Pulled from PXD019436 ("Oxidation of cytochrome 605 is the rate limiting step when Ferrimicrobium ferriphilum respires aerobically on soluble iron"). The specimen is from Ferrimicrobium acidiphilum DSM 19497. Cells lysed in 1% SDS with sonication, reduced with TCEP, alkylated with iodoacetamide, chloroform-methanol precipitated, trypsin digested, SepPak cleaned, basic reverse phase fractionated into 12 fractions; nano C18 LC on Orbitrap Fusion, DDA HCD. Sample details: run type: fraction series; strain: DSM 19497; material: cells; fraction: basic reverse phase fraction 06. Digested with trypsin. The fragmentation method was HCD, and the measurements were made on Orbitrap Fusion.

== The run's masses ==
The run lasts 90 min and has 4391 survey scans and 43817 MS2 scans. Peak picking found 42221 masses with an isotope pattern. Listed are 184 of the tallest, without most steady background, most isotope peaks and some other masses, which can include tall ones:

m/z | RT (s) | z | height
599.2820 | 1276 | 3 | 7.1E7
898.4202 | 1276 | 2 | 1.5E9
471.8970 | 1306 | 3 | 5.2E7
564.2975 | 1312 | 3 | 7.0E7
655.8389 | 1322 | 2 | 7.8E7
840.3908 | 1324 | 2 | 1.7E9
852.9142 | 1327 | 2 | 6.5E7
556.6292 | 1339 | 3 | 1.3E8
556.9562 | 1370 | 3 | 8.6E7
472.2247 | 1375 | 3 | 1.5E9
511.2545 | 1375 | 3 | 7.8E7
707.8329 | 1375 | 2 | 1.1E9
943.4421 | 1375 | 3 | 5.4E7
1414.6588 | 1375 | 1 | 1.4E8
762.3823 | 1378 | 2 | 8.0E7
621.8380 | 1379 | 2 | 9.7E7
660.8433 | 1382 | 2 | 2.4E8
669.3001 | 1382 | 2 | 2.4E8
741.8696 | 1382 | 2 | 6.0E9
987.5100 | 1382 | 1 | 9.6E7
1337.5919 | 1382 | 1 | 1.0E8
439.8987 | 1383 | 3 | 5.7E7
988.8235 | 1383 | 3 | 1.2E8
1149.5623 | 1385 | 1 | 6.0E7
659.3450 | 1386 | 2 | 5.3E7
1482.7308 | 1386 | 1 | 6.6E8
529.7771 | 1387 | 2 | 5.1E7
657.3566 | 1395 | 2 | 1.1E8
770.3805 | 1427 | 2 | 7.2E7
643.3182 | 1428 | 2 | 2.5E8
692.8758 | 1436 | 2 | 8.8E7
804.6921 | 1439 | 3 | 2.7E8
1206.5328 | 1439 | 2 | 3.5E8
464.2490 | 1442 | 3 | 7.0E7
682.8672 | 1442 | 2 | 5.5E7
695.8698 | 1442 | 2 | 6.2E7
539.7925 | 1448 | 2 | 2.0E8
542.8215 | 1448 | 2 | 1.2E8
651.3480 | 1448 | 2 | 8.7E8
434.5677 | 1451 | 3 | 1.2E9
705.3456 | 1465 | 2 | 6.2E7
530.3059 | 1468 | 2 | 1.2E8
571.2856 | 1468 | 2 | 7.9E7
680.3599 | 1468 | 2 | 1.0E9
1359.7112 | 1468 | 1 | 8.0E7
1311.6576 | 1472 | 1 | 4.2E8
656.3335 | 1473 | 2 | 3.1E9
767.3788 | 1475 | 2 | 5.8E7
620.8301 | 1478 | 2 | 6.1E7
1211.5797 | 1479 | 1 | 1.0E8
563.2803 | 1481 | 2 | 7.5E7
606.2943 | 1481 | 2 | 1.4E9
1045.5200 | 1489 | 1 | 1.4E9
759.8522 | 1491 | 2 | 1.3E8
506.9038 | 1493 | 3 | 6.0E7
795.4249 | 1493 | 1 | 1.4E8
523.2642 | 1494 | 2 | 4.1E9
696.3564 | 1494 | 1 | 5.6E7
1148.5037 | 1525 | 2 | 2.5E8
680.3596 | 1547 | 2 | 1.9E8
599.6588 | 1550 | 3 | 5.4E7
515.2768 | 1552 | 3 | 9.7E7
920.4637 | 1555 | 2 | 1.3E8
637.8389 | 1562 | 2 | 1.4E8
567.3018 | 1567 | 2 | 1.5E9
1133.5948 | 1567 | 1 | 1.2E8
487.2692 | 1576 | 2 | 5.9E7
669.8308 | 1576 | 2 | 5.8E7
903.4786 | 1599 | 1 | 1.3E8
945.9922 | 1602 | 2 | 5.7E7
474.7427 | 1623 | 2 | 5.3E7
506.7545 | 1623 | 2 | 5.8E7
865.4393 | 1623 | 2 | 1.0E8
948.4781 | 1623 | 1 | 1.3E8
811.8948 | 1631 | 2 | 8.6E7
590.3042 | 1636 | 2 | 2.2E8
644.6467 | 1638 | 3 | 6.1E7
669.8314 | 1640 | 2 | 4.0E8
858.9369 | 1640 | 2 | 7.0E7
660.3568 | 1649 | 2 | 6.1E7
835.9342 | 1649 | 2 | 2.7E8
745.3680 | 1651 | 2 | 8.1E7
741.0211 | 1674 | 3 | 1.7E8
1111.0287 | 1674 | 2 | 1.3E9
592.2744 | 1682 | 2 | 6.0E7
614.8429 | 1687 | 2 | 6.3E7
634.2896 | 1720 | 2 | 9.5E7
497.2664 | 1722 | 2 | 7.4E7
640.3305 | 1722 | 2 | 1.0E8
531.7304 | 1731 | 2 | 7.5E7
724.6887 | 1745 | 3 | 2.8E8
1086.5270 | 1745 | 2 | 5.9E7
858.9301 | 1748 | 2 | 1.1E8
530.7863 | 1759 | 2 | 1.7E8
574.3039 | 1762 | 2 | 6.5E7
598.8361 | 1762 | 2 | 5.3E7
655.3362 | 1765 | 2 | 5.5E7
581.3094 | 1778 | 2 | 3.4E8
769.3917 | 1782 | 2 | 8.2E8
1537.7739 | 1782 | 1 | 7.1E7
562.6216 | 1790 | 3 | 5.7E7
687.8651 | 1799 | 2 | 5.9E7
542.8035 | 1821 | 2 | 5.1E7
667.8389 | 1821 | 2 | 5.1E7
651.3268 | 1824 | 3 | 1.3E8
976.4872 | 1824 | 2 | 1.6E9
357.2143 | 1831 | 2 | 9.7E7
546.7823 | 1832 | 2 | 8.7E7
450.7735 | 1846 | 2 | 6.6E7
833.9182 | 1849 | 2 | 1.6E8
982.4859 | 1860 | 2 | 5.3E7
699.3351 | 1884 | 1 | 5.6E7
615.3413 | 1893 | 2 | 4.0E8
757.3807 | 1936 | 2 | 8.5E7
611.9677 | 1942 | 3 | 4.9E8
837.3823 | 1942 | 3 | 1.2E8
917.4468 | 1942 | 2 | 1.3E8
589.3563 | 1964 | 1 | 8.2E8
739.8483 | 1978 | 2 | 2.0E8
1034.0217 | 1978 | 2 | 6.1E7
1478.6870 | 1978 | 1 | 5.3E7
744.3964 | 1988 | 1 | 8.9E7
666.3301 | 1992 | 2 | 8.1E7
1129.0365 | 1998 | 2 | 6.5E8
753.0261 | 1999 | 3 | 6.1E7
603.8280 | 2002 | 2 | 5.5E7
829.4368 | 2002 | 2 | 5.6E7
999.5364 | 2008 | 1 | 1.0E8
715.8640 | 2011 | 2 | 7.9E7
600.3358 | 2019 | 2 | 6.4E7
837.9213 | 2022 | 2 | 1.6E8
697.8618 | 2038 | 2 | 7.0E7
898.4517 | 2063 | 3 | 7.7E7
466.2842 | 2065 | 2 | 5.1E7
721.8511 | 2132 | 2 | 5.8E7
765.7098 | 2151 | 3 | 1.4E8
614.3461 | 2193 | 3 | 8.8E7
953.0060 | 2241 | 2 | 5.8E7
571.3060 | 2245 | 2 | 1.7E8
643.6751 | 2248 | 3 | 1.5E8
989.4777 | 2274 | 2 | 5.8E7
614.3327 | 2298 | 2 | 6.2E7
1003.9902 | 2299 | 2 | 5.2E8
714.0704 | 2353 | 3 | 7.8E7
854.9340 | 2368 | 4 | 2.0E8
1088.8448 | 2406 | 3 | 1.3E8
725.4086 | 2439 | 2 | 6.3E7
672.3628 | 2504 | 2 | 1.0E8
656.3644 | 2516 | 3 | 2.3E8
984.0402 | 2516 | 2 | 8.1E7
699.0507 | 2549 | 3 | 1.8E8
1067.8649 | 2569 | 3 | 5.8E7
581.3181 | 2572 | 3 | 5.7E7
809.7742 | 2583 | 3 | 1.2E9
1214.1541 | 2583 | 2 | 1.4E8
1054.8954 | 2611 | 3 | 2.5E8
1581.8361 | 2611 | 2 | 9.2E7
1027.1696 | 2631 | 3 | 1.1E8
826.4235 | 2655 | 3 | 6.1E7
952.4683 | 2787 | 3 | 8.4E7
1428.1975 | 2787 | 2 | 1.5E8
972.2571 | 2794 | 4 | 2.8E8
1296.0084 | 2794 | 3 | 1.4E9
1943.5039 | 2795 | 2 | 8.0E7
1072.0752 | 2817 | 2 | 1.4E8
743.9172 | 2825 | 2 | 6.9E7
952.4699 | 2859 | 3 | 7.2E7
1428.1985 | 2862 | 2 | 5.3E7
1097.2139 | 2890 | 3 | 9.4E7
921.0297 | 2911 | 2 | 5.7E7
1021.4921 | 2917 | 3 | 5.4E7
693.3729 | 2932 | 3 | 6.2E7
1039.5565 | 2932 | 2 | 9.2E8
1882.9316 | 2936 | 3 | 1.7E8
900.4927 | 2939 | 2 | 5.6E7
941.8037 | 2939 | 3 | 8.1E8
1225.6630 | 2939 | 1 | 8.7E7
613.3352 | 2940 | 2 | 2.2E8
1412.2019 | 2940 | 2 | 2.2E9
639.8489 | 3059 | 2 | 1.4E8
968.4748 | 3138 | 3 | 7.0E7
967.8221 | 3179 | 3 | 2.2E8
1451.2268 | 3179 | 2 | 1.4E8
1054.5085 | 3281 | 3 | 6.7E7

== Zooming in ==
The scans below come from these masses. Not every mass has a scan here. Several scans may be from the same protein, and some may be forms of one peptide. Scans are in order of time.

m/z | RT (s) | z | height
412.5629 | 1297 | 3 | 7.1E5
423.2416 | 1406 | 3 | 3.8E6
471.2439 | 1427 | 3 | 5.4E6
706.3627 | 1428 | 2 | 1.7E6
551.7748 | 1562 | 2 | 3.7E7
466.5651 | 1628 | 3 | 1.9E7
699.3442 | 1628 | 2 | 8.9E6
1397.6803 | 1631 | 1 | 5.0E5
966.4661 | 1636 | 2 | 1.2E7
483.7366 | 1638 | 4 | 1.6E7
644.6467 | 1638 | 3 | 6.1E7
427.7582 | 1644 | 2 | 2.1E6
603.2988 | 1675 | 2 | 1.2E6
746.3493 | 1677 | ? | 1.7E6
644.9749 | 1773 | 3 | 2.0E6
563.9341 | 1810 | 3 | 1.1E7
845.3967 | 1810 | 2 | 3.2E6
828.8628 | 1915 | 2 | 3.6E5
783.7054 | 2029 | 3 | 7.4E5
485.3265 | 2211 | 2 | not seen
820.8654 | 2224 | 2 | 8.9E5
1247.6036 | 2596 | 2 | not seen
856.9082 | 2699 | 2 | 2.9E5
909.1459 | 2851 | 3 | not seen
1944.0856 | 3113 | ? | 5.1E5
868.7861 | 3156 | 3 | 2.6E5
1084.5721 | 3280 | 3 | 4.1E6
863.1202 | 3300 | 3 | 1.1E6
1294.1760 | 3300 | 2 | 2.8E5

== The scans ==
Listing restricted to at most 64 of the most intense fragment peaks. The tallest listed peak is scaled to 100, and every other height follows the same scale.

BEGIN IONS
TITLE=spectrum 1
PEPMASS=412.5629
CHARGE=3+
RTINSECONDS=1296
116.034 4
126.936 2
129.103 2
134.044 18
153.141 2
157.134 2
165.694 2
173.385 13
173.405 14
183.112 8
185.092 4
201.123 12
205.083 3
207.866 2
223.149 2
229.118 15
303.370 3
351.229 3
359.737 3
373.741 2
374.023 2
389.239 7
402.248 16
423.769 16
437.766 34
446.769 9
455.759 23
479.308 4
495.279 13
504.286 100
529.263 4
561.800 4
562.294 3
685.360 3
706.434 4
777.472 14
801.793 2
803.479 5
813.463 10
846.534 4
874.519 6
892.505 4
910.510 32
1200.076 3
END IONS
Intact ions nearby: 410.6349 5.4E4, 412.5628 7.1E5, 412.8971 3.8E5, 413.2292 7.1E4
Possible identities:
1) IDPPKRPGIGAD	99%
From: E-cinnamoyl-CoA:R-phenyllactate CoA transferase (fldA, A0A0D8FU31)
Fragment assignments: 134.04 -> y_1 | 205.08 -> y_2 | 529.26 -> y_6 | 685.36 -> y_7 | 813.46 -> y_8 | 910.51 -> y_9 | 455.76 -> y_9 2+ | 504.29 -> y_10 2+ | 561.80 -> y_11 2+ | 229.12 -> b_2 | 116.03 -> y_1-H2O | 892.51 -> y_9-H2O | 495.28 -> y_10-H2O 2+ | 201.12 -> a_2 | 479.31 -> internal-PPKR

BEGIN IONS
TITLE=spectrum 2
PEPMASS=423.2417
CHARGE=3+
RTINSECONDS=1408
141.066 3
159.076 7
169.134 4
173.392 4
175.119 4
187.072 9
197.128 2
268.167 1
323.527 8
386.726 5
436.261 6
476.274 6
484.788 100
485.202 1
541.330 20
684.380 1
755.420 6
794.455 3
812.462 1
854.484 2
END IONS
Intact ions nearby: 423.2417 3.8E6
Possible identities:
1) GEIPVALRQER	99%
From: Putative peptidase (FEAC_01050, A0A0D8FXW7)
Fragment assignments: 175.12 -> y_1 | 386.73 -> y_6 2+ | 436.26 -> y_7 2+ | 484.79 -> y_8 2+ | 323.53 -> y_8 3+ | 541.33 -> y_9 2+ | 187.07 -> b_2 | 684.38 -> y_5-NH3 | 755.42 -> y_6-NH3 | 854.48 -> y_7-NH3 | 476.27 -> y_8-NH3 2+ | 159.08 -> a_2 | 169.13 -> internal-PV-CO | 197.13 -> internal-PV | 268.17 -> internal-PVA

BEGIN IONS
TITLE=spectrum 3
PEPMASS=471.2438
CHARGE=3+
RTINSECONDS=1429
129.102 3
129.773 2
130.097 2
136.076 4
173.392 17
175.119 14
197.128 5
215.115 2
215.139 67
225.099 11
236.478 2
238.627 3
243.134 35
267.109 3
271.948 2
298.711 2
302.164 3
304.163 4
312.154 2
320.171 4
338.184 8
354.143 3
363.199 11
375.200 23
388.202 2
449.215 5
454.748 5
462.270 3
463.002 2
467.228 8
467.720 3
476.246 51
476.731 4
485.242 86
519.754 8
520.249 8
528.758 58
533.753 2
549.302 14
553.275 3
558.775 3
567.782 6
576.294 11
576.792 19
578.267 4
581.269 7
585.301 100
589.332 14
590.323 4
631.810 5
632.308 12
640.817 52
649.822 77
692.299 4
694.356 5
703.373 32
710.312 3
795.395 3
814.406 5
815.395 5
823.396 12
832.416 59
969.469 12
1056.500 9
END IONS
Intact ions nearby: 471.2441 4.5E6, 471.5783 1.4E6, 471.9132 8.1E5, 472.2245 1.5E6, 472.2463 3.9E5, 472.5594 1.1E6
Possible identities:
1) LELSHQ(deam)NLTAER	98%
From: RNA polymerase sigma factor (hrdB, A0A0D8FVI3)
Fragment assignments: 175.12 -> y_1 | 304.16 -> y_2 | 375.20 -> y_3 | 476.25 -> y_4 | 238.63 -> y_4 2+ | 589.33 -> y_5 | 703.37 -> y_6 | 832.42 -> y_7 | 969.47 -> y_8 | 485.24 -> y_8 2+ | 1056.50 -> y_9 | 528.76 -> y_9 2+ | 585.30 -> y_10 2+ | 649.82 -> y_11 2+ | 243.13 -> b_2 | 823.40 -> b_7 | 814.41 -> y_7-H2O | 815.40 -> y_7-NH3 | 476.73 -> y_8-NH3 2+ | 519.75 -> y_9-H2O 2+ | 520.25 -> y_9-NH3 2+ | 576.29 -> y_10-H2O 2+ | 576.79 -> y_10-NH3 2+ | 640.82 -> y_11-H2O 2+ | 215.14 -> a_2 | 795.40 -> a_7 | 225.10 -> internal-SH | 267.11 -> internal-HQ(deam) | 320.17 -> internal-LSH-H2O | 338.18 -> internal-LSH | 354.14 -> internal-SHQ(deam) | 467.23 -> internal-ELSH

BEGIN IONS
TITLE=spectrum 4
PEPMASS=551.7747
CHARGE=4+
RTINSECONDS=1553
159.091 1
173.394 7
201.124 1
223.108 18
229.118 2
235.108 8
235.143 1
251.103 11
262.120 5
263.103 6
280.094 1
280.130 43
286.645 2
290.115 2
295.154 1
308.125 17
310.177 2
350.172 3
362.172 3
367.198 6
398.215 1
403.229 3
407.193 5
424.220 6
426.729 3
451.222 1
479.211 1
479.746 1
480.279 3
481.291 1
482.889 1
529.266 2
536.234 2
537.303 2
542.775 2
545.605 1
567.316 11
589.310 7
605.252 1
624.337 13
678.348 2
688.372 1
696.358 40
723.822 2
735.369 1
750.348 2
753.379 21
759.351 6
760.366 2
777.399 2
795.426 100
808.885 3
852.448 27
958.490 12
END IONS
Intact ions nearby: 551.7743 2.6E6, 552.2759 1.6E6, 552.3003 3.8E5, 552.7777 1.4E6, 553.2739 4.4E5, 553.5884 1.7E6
Possible identities:
1) GSKNKYEVDHETGAVWLDR	60%
From: Inorganic pyrophosphatase (ppa, A0A0D8FST2), if the peptide is right
Fragment assignments: 403.23 -> y_3 | 589.31 -> y_4 | 295.15 -> y_4 2+ | 688.37 -> y_5 | 678.35 -> b_6 | 286.65 -> y_4-NH3 2+ | 750.35 -> b_14-NH3 2+ | 159.09 -> imm. W

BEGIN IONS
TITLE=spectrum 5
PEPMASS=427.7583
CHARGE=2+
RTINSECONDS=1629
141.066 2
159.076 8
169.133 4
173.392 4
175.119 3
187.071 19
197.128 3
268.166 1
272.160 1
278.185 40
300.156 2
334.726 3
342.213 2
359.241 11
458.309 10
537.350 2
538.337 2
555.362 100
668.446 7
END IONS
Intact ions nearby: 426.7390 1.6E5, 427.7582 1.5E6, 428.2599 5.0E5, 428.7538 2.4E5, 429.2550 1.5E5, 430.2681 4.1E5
Against scan 2, the neutral mass is about 413.20 Da lighter. The peaks in common include that scan's b_2 and y_1. Moved by the same mass, divided by the ion's charge: that scan's y_8 2+ to 278.19 (y_5 2+ here), y_9 2+ to 334.73 (y_6 2+ here).
Possible identities:
1) GEIPVALR	99%
From: Putative peptidase (FEAC_01050, A0A0D8FXW7)
Fragment assignments: 175.12 -> y_1 | 359.24 -> y_3 | 458.31 -> y_4 | 555.36 -> y_5 | 278.19 -> y_5 2+ | 668.45 -> y_6 | 334.73 -> y_6 2+ | 187.07 -> b_2 | 300.16 -> b_3 | 342.21 -> y_3-NH3 | 538.34 -> y_5-NH3 | 159.08 -> a_2 | 272.16 -> a_3 | 169.13 -> internal-PV-CO | 197.13 -> internal-PV | 268.17 -> internal-PVA

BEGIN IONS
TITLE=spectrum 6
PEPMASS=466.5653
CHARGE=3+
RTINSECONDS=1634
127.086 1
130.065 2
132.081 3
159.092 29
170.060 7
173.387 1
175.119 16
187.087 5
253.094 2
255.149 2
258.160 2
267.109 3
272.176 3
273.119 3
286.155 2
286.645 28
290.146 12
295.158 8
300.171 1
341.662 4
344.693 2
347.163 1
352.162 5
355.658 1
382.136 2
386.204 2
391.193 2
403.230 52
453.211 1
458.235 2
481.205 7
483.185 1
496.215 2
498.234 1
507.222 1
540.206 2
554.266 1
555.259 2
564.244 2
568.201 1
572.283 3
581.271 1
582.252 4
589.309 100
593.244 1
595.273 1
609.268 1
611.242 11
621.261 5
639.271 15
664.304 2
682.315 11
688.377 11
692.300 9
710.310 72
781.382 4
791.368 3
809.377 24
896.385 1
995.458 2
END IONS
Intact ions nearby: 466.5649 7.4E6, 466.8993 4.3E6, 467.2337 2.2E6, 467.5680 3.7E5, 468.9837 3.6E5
Possible identities:
1) VDHETGAVWLDR	99%
From: Inorganic pyrophosphatase (ppa, A0A0D8FST2)
Fragment assignments: 175.12 -> y_1 | 290.15 -> y_2 | 403.23 -> y_3 | 589.31 -> y_4 | 295.16 -> y_4 2+ | 688.38 -> y_5 | 344.69 -> y_5 2+ | 352.16 -> b_3 | 481.21 -> b_4 | 582.25 -> b_5 | 639.27 -> b_6 | 710.31 -> b_7 | 355.66 -> b_7 2+ | 809.38 -> b_8 | 995.46 -> b_9 | 498.23 -> b_9 2+ | 273.12 -> y_2-NH3 | 386.20 -> y_3-NH3 | 572.28 -> y_4-NH3 | 286.16 -> y_4-H2O 2+ | 286.65 -> y_4-NH3 2+ | 564.24 -> b_5-H2O | 621.26 -> b_6-H2O | 692.30 -> b_7-H2O | 791.37 -> b_8-H2O | 453.21 -> a_4 | 682.32 -> a_7 | 781.38 -> a_8 | 253.09 -> internal-DH | 267.11 -> internal-HE | 272.18 -> internal-WL-CO | 300.17 -> internal-WL | 382.14 -> internal-DHE | 483.19 -> internal-DHET | 159.09 -> imm. W

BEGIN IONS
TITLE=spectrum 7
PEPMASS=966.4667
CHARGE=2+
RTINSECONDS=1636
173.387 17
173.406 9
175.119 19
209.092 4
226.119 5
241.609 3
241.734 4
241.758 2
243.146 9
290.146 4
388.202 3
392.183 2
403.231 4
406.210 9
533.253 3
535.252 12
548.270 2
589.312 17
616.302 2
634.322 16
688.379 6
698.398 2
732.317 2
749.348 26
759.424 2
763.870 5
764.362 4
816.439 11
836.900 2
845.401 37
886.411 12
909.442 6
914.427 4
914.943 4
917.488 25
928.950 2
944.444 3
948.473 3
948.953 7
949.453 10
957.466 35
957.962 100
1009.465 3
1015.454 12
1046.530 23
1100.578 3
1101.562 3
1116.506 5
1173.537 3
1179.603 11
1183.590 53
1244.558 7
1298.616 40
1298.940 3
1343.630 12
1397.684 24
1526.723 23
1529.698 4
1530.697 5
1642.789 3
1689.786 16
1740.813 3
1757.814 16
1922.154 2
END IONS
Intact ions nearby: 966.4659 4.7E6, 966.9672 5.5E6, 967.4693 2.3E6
Relative to scan 6, this peptide measures about 534.24 Da heavier. Shared peaks include that scan's y_1, y_2, y_3, y_4 and y_5. Shifted by that mass: that scan's b_3 to 886.41 (b_7 here), b_4 to 1015.45 (b_8 here), b_5 to 1116.51 (b_9 here), b_7 to 1244.56 (b_11 here), b_8 to 1343.63 (b_12 here).
Possible identities:
1) NKYEVDHETGAVWLDR	99%
From: Inorganic pyrophosphatase (ppa, A0A0D8FST2)
Fragment assignments: 175.12 -> y_1 | 290.15 -> y_2 | 403.23 -> y_3 | 589.31 -> y_4 | 688.38 -> y_5 | 759.42 -> y_6 | 816.44 -> y_7 | 917.49 -> y_8 | 1046.53 -> y_9 | 1183.59 -> y_10 | 1298.62 -> y_11 | 1397.68 -> y_12 | 1526.72 -> y_13 | 763.87 -> y_13 2+ | 1689.79 -> y_14 | 845.40 -> y_14 2+ | 909.44 -> y_15 2+ | 243.15 -> b_2 | 406.21 -> b_3 | 535.25 -> b_4 | 634.32 -> b_5 | 749.35 -> b_6 | 886.41 -> b_7 | 1015.45 -> b_8 | 1116.51 -> b_9 | 1244.56 -> b_11 | 1343.63 -> b_12 | 1529.70 -> b_13 | 1642.79 -> b_14 | 1757.81 -> b_15 | 226.12 -> b_2-NH3 | 388.20 -> b_3-H2O | 732.32 -> b_6-NH3 | 957.47 -> prec-H2O 2+ | 957.96 -> prec-NH3 2+ | 392.18 -> internal-YEV | 1530.70 -> b_13 M+1

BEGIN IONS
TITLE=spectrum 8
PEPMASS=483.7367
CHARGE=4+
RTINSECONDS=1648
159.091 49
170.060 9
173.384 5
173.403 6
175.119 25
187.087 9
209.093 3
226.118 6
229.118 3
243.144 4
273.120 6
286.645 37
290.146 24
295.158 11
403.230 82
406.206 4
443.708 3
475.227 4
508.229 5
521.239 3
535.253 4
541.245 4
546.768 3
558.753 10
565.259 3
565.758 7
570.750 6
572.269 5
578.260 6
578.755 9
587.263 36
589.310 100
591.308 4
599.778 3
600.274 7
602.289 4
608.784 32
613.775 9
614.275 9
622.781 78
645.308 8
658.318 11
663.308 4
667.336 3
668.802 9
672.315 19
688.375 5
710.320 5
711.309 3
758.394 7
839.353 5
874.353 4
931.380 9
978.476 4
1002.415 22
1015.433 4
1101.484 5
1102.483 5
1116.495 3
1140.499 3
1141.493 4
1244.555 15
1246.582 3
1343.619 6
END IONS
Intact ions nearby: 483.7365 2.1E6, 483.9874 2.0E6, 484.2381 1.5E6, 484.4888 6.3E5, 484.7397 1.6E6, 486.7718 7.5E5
Same neutral mass as scan 7, at another charge and at about the same time. Shared peaks include that scan's b_9, b_11, b_12, y_1, y_2, y_3, y_4 and y_5.
Possible identities:
1) NKYEVDHETGAVWLDR	99%
From: Inorganic pyrophosphatase (ppa, A0A0D8FST2)
Fragment assignments: 175.12 -> y_1 | 290.15 -> y_2 | 403.23 -> y_3 | 589.31 -> y_4 | 295.16 -> y_4 2+ | 688.38 -> y_5 | 243.14 -> b_2 | 406.21 -> b_3 | 535.25 -> b_4 | 443.71 -> b_7 2+ | 508.23 -> b_8 2+ | 1116.50 -> b_9 | 558.75 -> b_9 2+ | 587.26 -> b_10 2+ | 1244.56 -> b_11 | 622.78 -> b_11 2+ | 1343.62 -> b_12 | 672.32 -> b_12 2+ | 273.12 -> y_2-NH3 | 286.65 -> y_4-NH3 2+ | 226.12 -> b_2-NH3 | 578.26 -> b_10-H2O 2+ | 578.76 -> b_10-NH3 2+ | 613.78 -> b_11-H2O 2+ | 614.28 -> b_11-NH3 2+ | 663.31 -> b_12-H2O 2+ | 229.12 -> internal-EV | 159.09 -> imm. W

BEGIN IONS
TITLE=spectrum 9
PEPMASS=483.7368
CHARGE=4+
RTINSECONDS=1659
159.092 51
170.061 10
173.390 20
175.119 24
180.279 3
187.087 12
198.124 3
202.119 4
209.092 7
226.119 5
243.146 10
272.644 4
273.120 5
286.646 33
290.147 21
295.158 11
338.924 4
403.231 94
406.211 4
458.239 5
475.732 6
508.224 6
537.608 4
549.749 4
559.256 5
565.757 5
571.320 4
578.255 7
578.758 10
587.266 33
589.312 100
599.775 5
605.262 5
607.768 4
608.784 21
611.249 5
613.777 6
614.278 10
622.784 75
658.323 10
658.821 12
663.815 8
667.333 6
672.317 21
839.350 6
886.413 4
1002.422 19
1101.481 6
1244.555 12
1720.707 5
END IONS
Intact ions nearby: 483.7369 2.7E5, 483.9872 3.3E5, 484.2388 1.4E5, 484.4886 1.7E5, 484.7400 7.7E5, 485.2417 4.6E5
The same precursor as scan 8 and at about the same time. Shared peaks include that scan's b_11, b_11 2+, b_12 2+, y_1, y_2, y_3, y_4 and y_4 2+.
Possible identities:
1) NKYEVDHETGAVWLDR	99%
From: Inorganic pyrophosphatase (ppa, A0A0D8FST2)
Fragment assignments: 175.12 -> y_1 | 290.15 -> y_2 | 403.23 -> y_3 | 202.12 -> y_3 2+ | 589.31 -> y_4 | 295.16 -> y_4 2+ | 243.15 -> b_2 | 406.21 -> b_3 | 886.41 -> b_7 | 508.22 -> b_8 2+ | 587.27 -> b_10 2+ | 1244.56 -> b_11 | 622.78 -> b_11 2+ | 672.32 -> b_12 2+ | 273.12 -> y_2-NH3 | 286.65 -> y_4-NH3 2+ | 226.12 -> b_2-NH3 | 549.75 -> b_9-H2O 2+ | 578.26 -> b_10-H2O 2+ | 578.76 -> b_10-NH3 2+ | 613.78 -> b_11-H2O 2+ | 614.28 -> b_11-NH3 2+ | 159.09 -> imm. W

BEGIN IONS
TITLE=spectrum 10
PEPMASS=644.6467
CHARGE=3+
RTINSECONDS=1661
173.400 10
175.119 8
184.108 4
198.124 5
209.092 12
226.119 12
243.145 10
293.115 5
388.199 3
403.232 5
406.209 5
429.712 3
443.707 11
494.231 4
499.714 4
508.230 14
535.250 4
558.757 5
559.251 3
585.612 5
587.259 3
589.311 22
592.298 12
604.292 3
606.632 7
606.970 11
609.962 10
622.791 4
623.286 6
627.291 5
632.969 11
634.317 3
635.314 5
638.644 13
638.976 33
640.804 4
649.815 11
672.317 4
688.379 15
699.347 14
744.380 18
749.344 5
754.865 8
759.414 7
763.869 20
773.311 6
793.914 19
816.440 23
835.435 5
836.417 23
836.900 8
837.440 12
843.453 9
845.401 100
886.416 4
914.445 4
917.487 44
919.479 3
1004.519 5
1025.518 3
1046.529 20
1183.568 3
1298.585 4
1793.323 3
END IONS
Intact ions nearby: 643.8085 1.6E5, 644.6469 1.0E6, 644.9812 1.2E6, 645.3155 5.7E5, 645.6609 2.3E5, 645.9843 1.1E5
The same neutral mass as scan 9, at another charge and at about the same time. The peaks in common include scan 9's b_7, b_8 2+, b_10 2+, b_11 2+, b_12 2+, y_1, y_3 and y_4.
Possible identities:
1) NKYEVDHETGAVWLDR	99%
From: Inorganic pyrophosphatase (ppa, A0A0D8FST2)
Fragment assignments: 175.12 -> y_1 | 403.23 -> y_3 | 589.31 -> y_4 | 688.38 -> y_5 | 759.41 -> y_6 | 816.44 -> y_7 | 917.49 -> y_8 | 1046.53 -> y_9 | 592.30 -> y_10 2+ | 649.82 -> y_11 2+ | 699.35 -> y_12 2+ | 763.87 -> y_13 2+ | 845.40 -> y_14 2+ | 606.63 -> y_15 3+ | 243.15 -> b_2 | 406.21 -> b_3 | 535.25 -> b_4 | 634.32 -> b_5 | 749.34 -> b_6 | 886.42 -> b_7 | 443.71 -> b_7 2+ | 508.23 -> b_8 2+ | 558.76 -> b_9 2+ | 587.26 -> b_10 2+ | 622.79 -> b_11 2+ | 672.32 -> b_12 2+ | 640.80 -> y_11-H2O 2+ | 754.87 -> y_13-H2O 2+ | 226.12 -> b_2-NH3 | 388.20 -> b_3-H2O | 499.71 -> b_8-NH3 2+ | 638.64 -> prec-H2O 3+ | 638.98 -> prec-NH3 3+ | 293.12 -> internal-YE | 606.97 -> y_15 3+ M+1

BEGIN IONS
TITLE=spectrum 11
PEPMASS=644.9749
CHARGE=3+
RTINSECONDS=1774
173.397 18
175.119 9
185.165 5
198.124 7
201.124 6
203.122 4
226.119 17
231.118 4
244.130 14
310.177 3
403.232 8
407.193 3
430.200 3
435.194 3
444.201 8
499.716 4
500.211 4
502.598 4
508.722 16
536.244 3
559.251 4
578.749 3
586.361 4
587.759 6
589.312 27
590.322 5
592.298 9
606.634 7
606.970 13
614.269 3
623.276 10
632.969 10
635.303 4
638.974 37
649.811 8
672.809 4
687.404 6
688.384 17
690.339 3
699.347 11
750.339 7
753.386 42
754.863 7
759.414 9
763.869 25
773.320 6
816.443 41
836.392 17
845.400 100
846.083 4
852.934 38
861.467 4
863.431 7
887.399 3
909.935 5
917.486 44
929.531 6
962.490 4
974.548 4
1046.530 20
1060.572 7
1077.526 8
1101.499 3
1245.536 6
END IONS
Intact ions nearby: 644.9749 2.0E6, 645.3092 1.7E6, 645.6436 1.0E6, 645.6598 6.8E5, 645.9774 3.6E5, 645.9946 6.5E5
Compared with scan 7, this peptide measures about 0.98 Da heavier. Shared peaks include that scan's y_4, y_5, y_6, y_7, y_8, y_9, y_13 2+ and y_14 2+. Shifted by that mass: that scan's b_2 to 244.13, b_3 to 407.19, b_4 to 536.24, b_5 to 635.30, b_6 to 750.34.
Possible identities:
1) N(deam)KYEVDHETGAVWLDR	99%
From: Inorganic pyrophosphatase (ppa, A0A0D8FST2)
Fragment assignments: 175.12 -> y_1 | 403.23 -> y_3 | 589.31 -> y_4 | 688.38 -> y_5 | 759.41 -> y_6 | 816.44 -> y_7 | 917.49 -> y_8 | 1046.53 -> y_9 | 592.30 -> y_10 2+ | 649.81 -> y_11 2+ | 699.35 -> y_12 2+ | 763.87 -> y_13 2+ | 845.40 -> y_14 2+ | 606.63 -> y_15 3+ | 244.13 -> b_2 | 407.19 -> b_3 | 536.24 -> b_4 | 635.30 -> b_5 | 750.34 -> b_6 | 887.40 -> b_7 | 444.20 -> b_7 2+ | 508.72 -> b_8 2+ | 559.25 -> b_9 2+ | 587.76 -> b_10 2+ | 1245.54 -> b_11 | 623.28 -> b_11 2+ | 672.81 -> b_12 2+ | 690.34 -> y_12-H2O 2+ | 754.86 -> y_13-H2O 2+ | 836.39 -> y_14-H2O 2+ | 226.12 -> b_2-H2O | 435.19 -> b_7-H2O 2+ | 499.72 -> b_8-H2O 2+ | 500.21 -> b_8-NH3 2+ | 578.75 -> b_10-H2O 2+ | 614.27 -> b_11-H2O 2+ | 638.97 -> prec-H2O 3+ | 606.97 -> y_15 3+ M+1

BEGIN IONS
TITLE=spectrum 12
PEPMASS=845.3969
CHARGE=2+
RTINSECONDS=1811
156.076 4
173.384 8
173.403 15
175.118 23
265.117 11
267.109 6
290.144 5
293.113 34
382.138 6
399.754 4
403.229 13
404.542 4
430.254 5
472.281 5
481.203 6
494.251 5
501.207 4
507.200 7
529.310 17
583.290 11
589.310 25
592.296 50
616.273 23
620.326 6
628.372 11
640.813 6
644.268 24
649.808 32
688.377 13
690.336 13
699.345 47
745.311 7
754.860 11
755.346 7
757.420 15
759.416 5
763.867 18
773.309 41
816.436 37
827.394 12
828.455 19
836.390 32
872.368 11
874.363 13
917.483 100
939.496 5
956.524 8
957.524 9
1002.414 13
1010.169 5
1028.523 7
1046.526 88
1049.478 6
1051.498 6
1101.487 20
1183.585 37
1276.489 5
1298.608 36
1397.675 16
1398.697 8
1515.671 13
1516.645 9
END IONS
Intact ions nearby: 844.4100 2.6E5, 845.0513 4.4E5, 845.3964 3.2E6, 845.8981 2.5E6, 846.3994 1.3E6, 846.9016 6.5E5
Relative to scan 8, the neutral mass is about 242.14 Da lighter. Recurring here: that scan's y_1, y_2, y_3, y_4 and y_5. Shifted by that mass: scan 8's b_4 to 293.11 (b_2 here), b_9 to 874.36 (b_7 here), b_11 to 1002.41 (b_9 here), b_12 to 1101.49 (b_10 here).
Possible identities:
1) YEVDHETGAVWLDR	99%
From: Inorganic pyrophosphatase (ppa, A0A0D8FST2)
Fragment assignments: 175.12 -> y_1 | 290.14 -> y_2 | 403.23 -> y_3 | 589.31 -> y_4 | 688.38 -> y_5 | 759.42 -> y_6 | 816.44 -> y_7 | 917.48 -> y_8 | 1046.53 -> y_9 | 1183.59 -> y_10 | 592.30 -> y_10 2+ | 1298.61 -> y_11 | 649.81 -> y_11 2+ | 1397.68 -> y_12 | 699.35 -> y_12 2+ | 763.87 -> y_13 2+ | 293.11 -> b_2 | 644.27 -> b_5 | 773.31 -> b_6 | 874.36 -> b_7 | 1002.41 -> b_9 | 1101.49 -> b_10 | 1515.67 -> b_13 | 1028.52 -> y_9-H2O | 583.29 -> y_10-H2O 2+ | 640.81 -> y_11-H2O 2+ | 690.34 -> y_12-H2O 2+ | 754.86 -> y_13-H2O 2+ | 755.35 -> y_13-NH3 2+ | 265.12 -> a_2 | 616.27 -> a_5 | 745.31 -> a_6 | 836.39 -> prec-H2O 2+ | 267.11 -> internal-HE | 382.14 -> internal-DHE | 481.20 -> internal-EVDH

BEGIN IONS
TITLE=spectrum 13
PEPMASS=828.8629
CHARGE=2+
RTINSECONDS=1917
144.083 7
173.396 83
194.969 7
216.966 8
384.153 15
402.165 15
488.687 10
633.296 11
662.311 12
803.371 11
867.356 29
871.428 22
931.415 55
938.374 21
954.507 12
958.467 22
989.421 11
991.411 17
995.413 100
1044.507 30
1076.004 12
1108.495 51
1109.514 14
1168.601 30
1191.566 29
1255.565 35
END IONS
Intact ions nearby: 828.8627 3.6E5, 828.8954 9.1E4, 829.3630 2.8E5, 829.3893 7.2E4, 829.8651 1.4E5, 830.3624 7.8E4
Possible identities:
1) DSAGAFLGASM(ox)DDIDR	90%
From: Type I phosphodiesterase / nucleotide pyrophosphatase (FEAC_21070, A0A0D8FS77)
Fragment assignments: 633.30 -> y_5 | 867.36 -> y_7 | 938.37 -> y_8 | 995.41 -> y_9 | 1108.50 -> y_10 | 1255.57 -> y_11 | 402.17 -> b_5 | 662.31 -> b_7 | 931.42 -> y_9-CH4SO | 1191.57 -> y_11-CH4SO | 384.15 -> b_5-H2O

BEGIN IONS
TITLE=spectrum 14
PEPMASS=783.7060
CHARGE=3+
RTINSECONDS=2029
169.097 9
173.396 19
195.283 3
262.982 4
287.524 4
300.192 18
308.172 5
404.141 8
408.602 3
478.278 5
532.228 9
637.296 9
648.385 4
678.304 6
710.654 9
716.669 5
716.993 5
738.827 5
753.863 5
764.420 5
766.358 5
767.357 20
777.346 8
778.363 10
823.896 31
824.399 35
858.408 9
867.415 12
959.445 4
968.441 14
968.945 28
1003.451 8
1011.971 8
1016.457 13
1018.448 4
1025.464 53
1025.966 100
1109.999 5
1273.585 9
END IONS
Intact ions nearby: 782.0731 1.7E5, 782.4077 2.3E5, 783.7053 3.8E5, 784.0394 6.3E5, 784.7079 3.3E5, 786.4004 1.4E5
Possible identities:
1) LGHGIGLDEHEDPYLSSDNPAL	90%
From: Putative peptidase (FEAC_01050, A0A0D8FXW7)
Fragment assignments: 300.19 -> y_3 | 308.17 -> b_3 | 478.28 -> b_5 | 648.39 -> b_7 | 1273.59 -> b_12 | 637.30 -> b_12 2+ | 767.36 -> b_14 2+ | 823.90 -> b_15 2+ | 867.42 -> b_16 2+ | 968.44 -> b_18 2+ | 1025.46 -> b_19 2+ | 1110.00 -> y_21-NH3 2+ | 858.41 -> b_16-H2O 2+ | 959.45 -> b_18-H2O 2+ | 1016.46 -> b_19-H2O 2+ | 169.10 -> internal-PA | 404.14 -> internal-SSDN | 824.40 -> b_15 2+ M+1 | 968.95 -> b_18 2+ M+1 | 1025.97 -> b_19 2+ M+1

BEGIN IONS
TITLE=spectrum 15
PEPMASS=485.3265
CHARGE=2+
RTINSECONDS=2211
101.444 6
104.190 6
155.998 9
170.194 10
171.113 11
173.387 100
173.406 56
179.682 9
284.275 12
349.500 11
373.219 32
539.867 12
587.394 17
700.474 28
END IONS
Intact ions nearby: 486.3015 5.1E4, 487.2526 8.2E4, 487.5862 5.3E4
Possible identities:
1) VAVLLVLSR	90%
From: Transcriptional regulator FurA (furA, A0A0D8FQA1)
Fragment assignments: 587.39 -> y_5 | 700.47 -> y_6 | 171.11 -> b_2

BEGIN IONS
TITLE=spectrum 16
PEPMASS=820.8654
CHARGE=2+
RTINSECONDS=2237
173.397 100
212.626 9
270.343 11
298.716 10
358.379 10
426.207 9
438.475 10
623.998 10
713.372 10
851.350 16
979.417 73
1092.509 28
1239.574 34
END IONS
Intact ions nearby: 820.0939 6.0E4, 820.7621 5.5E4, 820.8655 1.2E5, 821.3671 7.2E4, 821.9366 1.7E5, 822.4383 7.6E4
Against scan 13, this peptide measures about 15.99 Da lighter. Shifted by that mass: that scan's y_7 to 851.35, y_9 to 979.42, y_10 to 1092.51, y_11 to 1239.57.
Possible identities:
1) DSAGAFLGASMDDIDR	90%
From: Type I phosphodiesterase / nucleotide pyrophosphatase (FEAC_21070, A0A0D8FS77)
Fragment assignments: 851.35 -> y_7 | 979.42 -> y_9 | 1092.51 -> y_10 | 1239.57 -> y_11

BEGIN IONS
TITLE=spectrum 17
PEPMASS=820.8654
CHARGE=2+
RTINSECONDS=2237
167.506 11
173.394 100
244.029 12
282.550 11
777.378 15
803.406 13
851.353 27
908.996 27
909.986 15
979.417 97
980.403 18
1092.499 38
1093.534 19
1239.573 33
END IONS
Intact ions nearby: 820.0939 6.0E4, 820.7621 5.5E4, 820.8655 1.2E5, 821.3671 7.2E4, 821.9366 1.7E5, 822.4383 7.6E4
The same precursor as scan 16 and at about the same time. Shared peaks include scan 16's y_7, y_9, y_10 and y_11.
Possible identities:
1) DSAGAFLGASMDDIDR	90%
From: Type I phosphodiesterase / nucleotide pyrophosphatase (FEAC_21070, A0A0D8FS77)
Fragment assignments: 851.35 -> y_7 | 979.42 -> y_9 | 1092.50 -> y_10 | 1239.57 -> y_11

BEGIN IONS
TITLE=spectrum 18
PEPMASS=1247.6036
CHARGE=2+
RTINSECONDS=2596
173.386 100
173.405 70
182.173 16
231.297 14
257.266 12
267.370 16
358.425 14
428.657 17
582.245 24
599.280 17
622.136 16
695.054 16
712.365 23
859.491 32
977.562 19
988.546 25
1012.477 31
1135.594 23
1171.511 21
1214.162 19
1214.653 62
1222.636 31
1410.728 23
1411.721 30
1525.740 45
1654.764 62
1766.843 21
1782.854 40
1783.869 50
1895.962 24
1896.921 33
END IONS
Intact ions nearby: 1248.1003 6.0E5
Possible identities:
1) GNVAQELQEDSTSFEADTAQILK	90%
From: assimilatory sulfite reductase (ferredoxin) (cysI, A0A0D8FR12)
Fragment assignments: 859.49 -> y_8 | 988.55 -> y_9 | 1135.59 -> y_10 | 1222.64 -> y_11 | 1410.73 -> y_13 | 1525.74 -> y_14 | 1654.76 -> y_15 | 1782.85 -> y_16 | 599.28 -> b_6 | 712.37 -> b_7 | 1171.51 -> b_11 | 582.25 -> b_6-NH3 | 1411.72 -> y_13 M+1 | 1783.87 -> y_16 M+1

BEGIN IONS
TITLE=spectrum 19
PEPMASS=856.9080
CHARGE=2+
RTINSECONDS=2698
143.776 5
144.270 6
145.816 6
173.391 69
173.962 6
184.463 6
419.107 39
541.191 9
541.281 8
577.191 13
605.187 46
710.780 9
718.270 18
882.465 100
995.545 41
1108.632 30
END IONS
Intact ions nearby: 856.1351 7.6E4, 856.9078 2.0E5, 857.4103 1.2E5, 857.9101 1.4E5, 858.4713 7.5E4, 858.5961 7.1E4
Possible identities:
1) C(pyrocam)M(ox)AGWLLPLMGHATR	35%
From: Putative peptidase (FEAC_01050, A0A0D8FXW7), if the peptide is right
Fragment assignments: 541.28 -> y_5 | 882.47 -> y_8 | 995.55 -> y_9 | 1108.63 -> y_10 | 419.11 -> b_4 | 605.19 -> b_5 | 718.27 -> b_6 | 541.19 -> b_5-CH4SO | 577.19 -> a_5

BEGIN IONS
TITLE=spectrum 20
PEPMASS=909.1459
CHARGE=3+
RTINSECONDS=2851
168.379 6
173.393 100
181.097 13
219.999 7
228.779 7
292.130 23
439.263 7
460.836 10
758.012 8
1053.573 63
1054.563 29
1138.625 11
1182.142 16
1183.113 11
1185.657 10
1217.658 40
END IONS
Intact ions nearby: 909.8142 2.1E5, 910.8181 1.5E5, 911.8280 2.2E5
Possible identities:
1) YQASGLPLLDLIQEGNM(ox)GLIHAVEK	60%
From: RNA polymerase sigma factor (hrdB, A0A0D8FVI3), if the peptide is right
Fragment assignments: 1053.57 -> y_19 2+ | 1138.63 -> y_21 2+ | 1182.14 -> y_22 2+ | 1217.66 -> y_23 2+ | 292.13 -> b_2 | 1185.66 -> y_23-CH4SO 2+

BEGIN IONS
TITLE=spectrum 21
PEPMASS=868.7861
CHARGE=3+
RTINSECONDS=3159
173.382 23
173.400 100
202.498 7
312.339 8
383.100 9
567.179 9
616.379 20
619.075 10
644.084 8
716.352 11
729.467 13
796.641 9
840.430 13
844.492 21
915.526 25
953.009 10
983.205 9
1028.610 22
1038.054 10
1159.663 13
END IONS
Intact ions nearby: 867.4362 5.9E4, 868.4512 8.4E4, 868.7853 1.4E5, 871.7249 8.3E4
Possible identities:
1) VVEM(ox)AGIGPAPFAGMMLADLGATVIR at M+1	50%
2) VVEMAGIGPAPFAGM(ox)MLADLGATVIR at M+1	30%
From: E-cinnamoyl-CoA:R-phenyllactate CoA transferase (fldA, A0A0D8FU31), if the peptide is right
Fragment assignments for the leading candidate: 616.38 -> y_6 | 729.47 -> y_7 | 844.49 -> y_8 | 915.53 -> y_9 | 1028.61 -> y_10 | 1159.66 -> y_11

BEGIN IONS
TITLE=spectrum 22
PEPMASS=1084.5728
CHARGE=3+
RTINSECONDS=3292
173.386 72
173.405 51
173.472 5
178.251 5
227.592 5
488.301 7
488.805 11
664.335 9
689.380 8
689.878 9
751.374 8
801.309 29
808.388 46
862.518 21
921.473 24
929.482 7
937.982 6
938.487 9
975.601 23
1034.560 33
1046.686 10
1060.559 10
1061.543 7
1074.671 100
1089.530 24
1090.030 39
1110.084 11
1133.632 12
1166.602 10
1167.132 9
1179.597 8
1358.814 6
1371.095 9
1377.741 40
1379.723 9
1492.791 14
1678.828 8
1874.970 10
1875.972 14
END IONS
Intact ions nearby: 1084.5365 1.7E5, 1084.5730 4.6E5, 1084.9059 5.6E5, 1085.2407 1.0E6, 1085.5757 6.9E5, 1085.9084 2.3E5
Possible identities:
1) VRPLPGLELVPWTDGEDPFVLLGSMISDAK	90%
From: Putative peptidase (FEAC_01050, A0A0D8FXW7)
Fragment assignments: 664.34 -> y_6 | 751.37 -> y_7 | 808.39 -> y_8 | 921.47 -> y_9 | 1034.56 -> y_10 | 1133.63 -> y_11 | 1377.74 -> y_13 | 689.38 -> y_13 2+ | 1492.79 -> y_14 | 1678.83 -> y_16 | 1089.53 -> y_20 2+ | 862.52 -> b_8 | 975.60 -> b_9 | 488.30 -> b_9 2+ | 1074.67 -> b_10 | 1874.97 -> b_17 | 937.98 -> b_17 2+ | 929.48 -> b_17-NH3 2+ | 689.88 -> y_13 2+ M+1 | 938.49 -> b_17 2+ M+1 | 1090.03 -> y_20 2+ M+1 | 1875.97 -> b_17 M+1

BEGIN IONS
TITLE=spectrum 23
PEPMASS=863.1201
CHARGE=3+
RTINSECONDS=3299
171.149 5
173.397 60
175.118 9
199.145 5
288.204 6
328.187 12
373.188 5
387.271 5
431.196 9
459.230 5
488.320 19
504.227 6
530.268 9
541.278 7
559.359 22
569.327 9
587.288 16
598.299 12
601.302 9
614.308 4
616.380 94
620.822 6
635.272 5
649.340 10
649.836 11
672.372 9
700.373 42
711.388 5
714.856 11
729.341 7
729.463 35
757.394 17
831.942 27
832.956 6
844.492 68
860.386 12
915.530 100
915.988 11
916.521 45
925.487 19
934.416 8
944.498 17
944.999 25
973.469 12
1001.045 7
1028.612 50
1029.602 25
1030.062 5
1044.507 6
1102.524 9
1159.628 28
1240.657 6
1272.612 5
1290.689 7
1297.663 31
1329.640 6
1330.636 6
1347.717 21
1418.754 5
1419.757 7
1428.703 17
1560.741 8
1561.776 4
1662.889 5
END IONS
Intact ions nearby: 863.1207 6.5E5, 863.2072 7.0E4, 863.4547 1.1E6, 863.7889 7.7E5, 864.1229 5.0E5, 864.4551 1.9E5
Possible identities:
1) VVEMAGIGPAPFAGMMLADLGATVIR	99%
From: E-cinnamoyl-CoA:R-phenyllactate CoA transferase (fldA, A0A0D8FU31)
Fragment assignments: 175.12 -> y_1 | 288.20 -> y_2 | 387.27 -> y_3 | 488.32 -> y_4 | 559.36 -> y_5 | 616.38 -> y_6 | 729.46 -> y_7 | 844.49 -> y_8 | 915.53 -> y_9 | 1028.61 -> y_10 | 1290.69 -> y_12 | 1347.72 -> y_13 | 1418.75 -> y_14 | 1662.89 -> y_16 | 831.94 -> y_16 2+ | 915.99 -> y_18 2+ | 944.50 -> y_19 2+ | 1001.05 -> y_20 2+ | 199.15 -> b_2 | 328.19 -> b_3 | 459.23 -> b_4 | 530.27 -> b_5 | 587.29 -> b_6 | 700.37 -> b_7 | 757.39 -> b_8 | 925.49 -> b_10 | 1240.66 -> b_13 | 1297.66 -> b_14 | 1428.70 -> b_15 | 171.15 -> a_2 | 373.19 -> internal-PFAG | 431.20 -> internal-VEMA | 504.23 -> internal-PFAGM | 541.28 -> internal-PAPFAG | 635.27 -> internal-PFAGMM | 945.00 -> y_19 2+ M+1 | 1419.76 -> y_14 M+1

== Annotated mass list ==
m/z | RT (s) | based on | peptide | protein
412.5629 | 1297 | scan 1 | IDPPKRPGIGAD | fldA
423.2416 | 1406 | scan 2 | GEIPVALRQER | Putative peptidase (A0A0D8FXW7)
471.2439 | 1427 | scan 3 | LELSHQ(deam)NLTAER | hrdB
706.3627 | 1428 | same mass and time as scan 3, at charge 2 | LELSHQ(deam)NLTAER | hrdB
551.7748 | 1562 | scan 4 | GSKNKYEVDHETGAVWLDR (uncertain) | ppa, if the peptide is right
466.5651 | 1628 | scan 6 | VDHETGAVWLDR | ppa
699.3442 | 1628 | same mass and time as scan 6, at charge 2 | VDHETGAVWLDR | ppa
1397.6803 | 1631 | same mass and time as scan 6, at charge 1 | VDHETGAVWLDR | ppa
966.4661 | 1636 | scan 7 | NKYEVDHETGAVWLDR | ppa
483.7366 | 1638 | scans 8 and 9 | NKYEVDHETGAVWLDR | ppa
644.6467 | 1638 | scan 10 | NKYEVDHETGAVWLDR | ppa
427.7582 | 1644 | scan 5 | GEIPVALR | Putative peptidase (A0A0D8FXW7)
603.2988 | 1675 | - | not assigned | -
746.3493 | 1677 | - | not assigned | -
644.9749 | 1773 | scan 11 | N(deam)KYEVDHETGAVWLDR | ppa
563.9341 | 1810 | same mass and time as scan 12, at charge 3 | YEVDHETGAVWLDR | ppa
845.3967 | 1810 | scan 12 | YEVDHETGAVWLDR | ppa
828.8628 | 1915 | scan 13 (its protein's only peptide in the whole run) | DSAGAFLGASM(ox)DDIDR | Type I phosphodiesterase / nucleotide pyrophosphatase (A0A0D8FS77) (rests on one peptide)
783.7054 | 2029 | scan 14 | LGHGIGLDEHEDPYLSSDNPAL | Putative peptidase (A0A0D8FXW7)
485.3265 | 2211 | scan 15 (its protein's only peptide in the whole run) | VAVLLVLSR | furA (rests on one peptide)
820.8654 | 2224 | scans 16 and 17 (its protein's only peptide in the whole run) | DSAGAFLGASMDDIDR | Type I phosphodiesterase / nucleotide pyrophosphatase (A0A0D8FS77) (rests on one peptide)
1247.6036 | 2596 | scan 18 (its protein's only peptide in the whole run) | GNVAQELQEDSTSFEADTAQILK | cysI (rests on one peptide)
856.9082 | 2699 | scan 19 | C(pyrocam)M(ox)AGWLLPLMGHATR (only a guess) | Putative peptidase (A0A0D8FXW7), if the peptide is right
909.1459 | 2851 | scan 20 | YQASGLPLLDLIQEGNM(ox)GLIHAVEK (uncertain) | hrdB, if the peptide is right
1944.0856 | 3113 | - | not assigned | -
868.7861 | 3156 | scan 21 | VVEM(ox)AGIGPAPFAGMMLADLGATVIR at M+1 (only a guess) | fldA, if the peptide is right
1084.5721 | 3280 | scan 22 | VRPLPGLELVPWTDGEDPFVLLGSMISDAK | Putative peptidase (A0A0D8FXW7)
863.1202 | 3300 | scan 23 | VVEMAGIGPAPFAGMMLADLGATVIR | fldA
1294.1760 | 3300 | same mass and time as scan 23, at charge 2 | VVEMAGIGPAPFAGMMLADLGATVIR | fldA

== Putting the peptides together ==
- Scans 1 and 23: 2 peptides of E-cinnamoyl-CoA:R-phenyllactate CoA transferase (fldA, A0A0D8FU31). These scans cover residues 9-46 of its 376 residues. Scan 21 may belong here too.
- Scans 2, 5, 14 and 22: 4 peptides of Putative peptidase (FEAC_01050, A0A0D8FXW7). These scans cover residues 75-104, 168-178 and 306-327 of its 374 residues. Scan 19 may belong here too.
- Scans 6, 7, 8, 9, 10, 11 and 12: 3 peptides of Inorganic pyrophosphatase (ppa, A0A0D8FST2). These scans cover residues 16-31 of its 160 residues. Scan 4 may belong here too.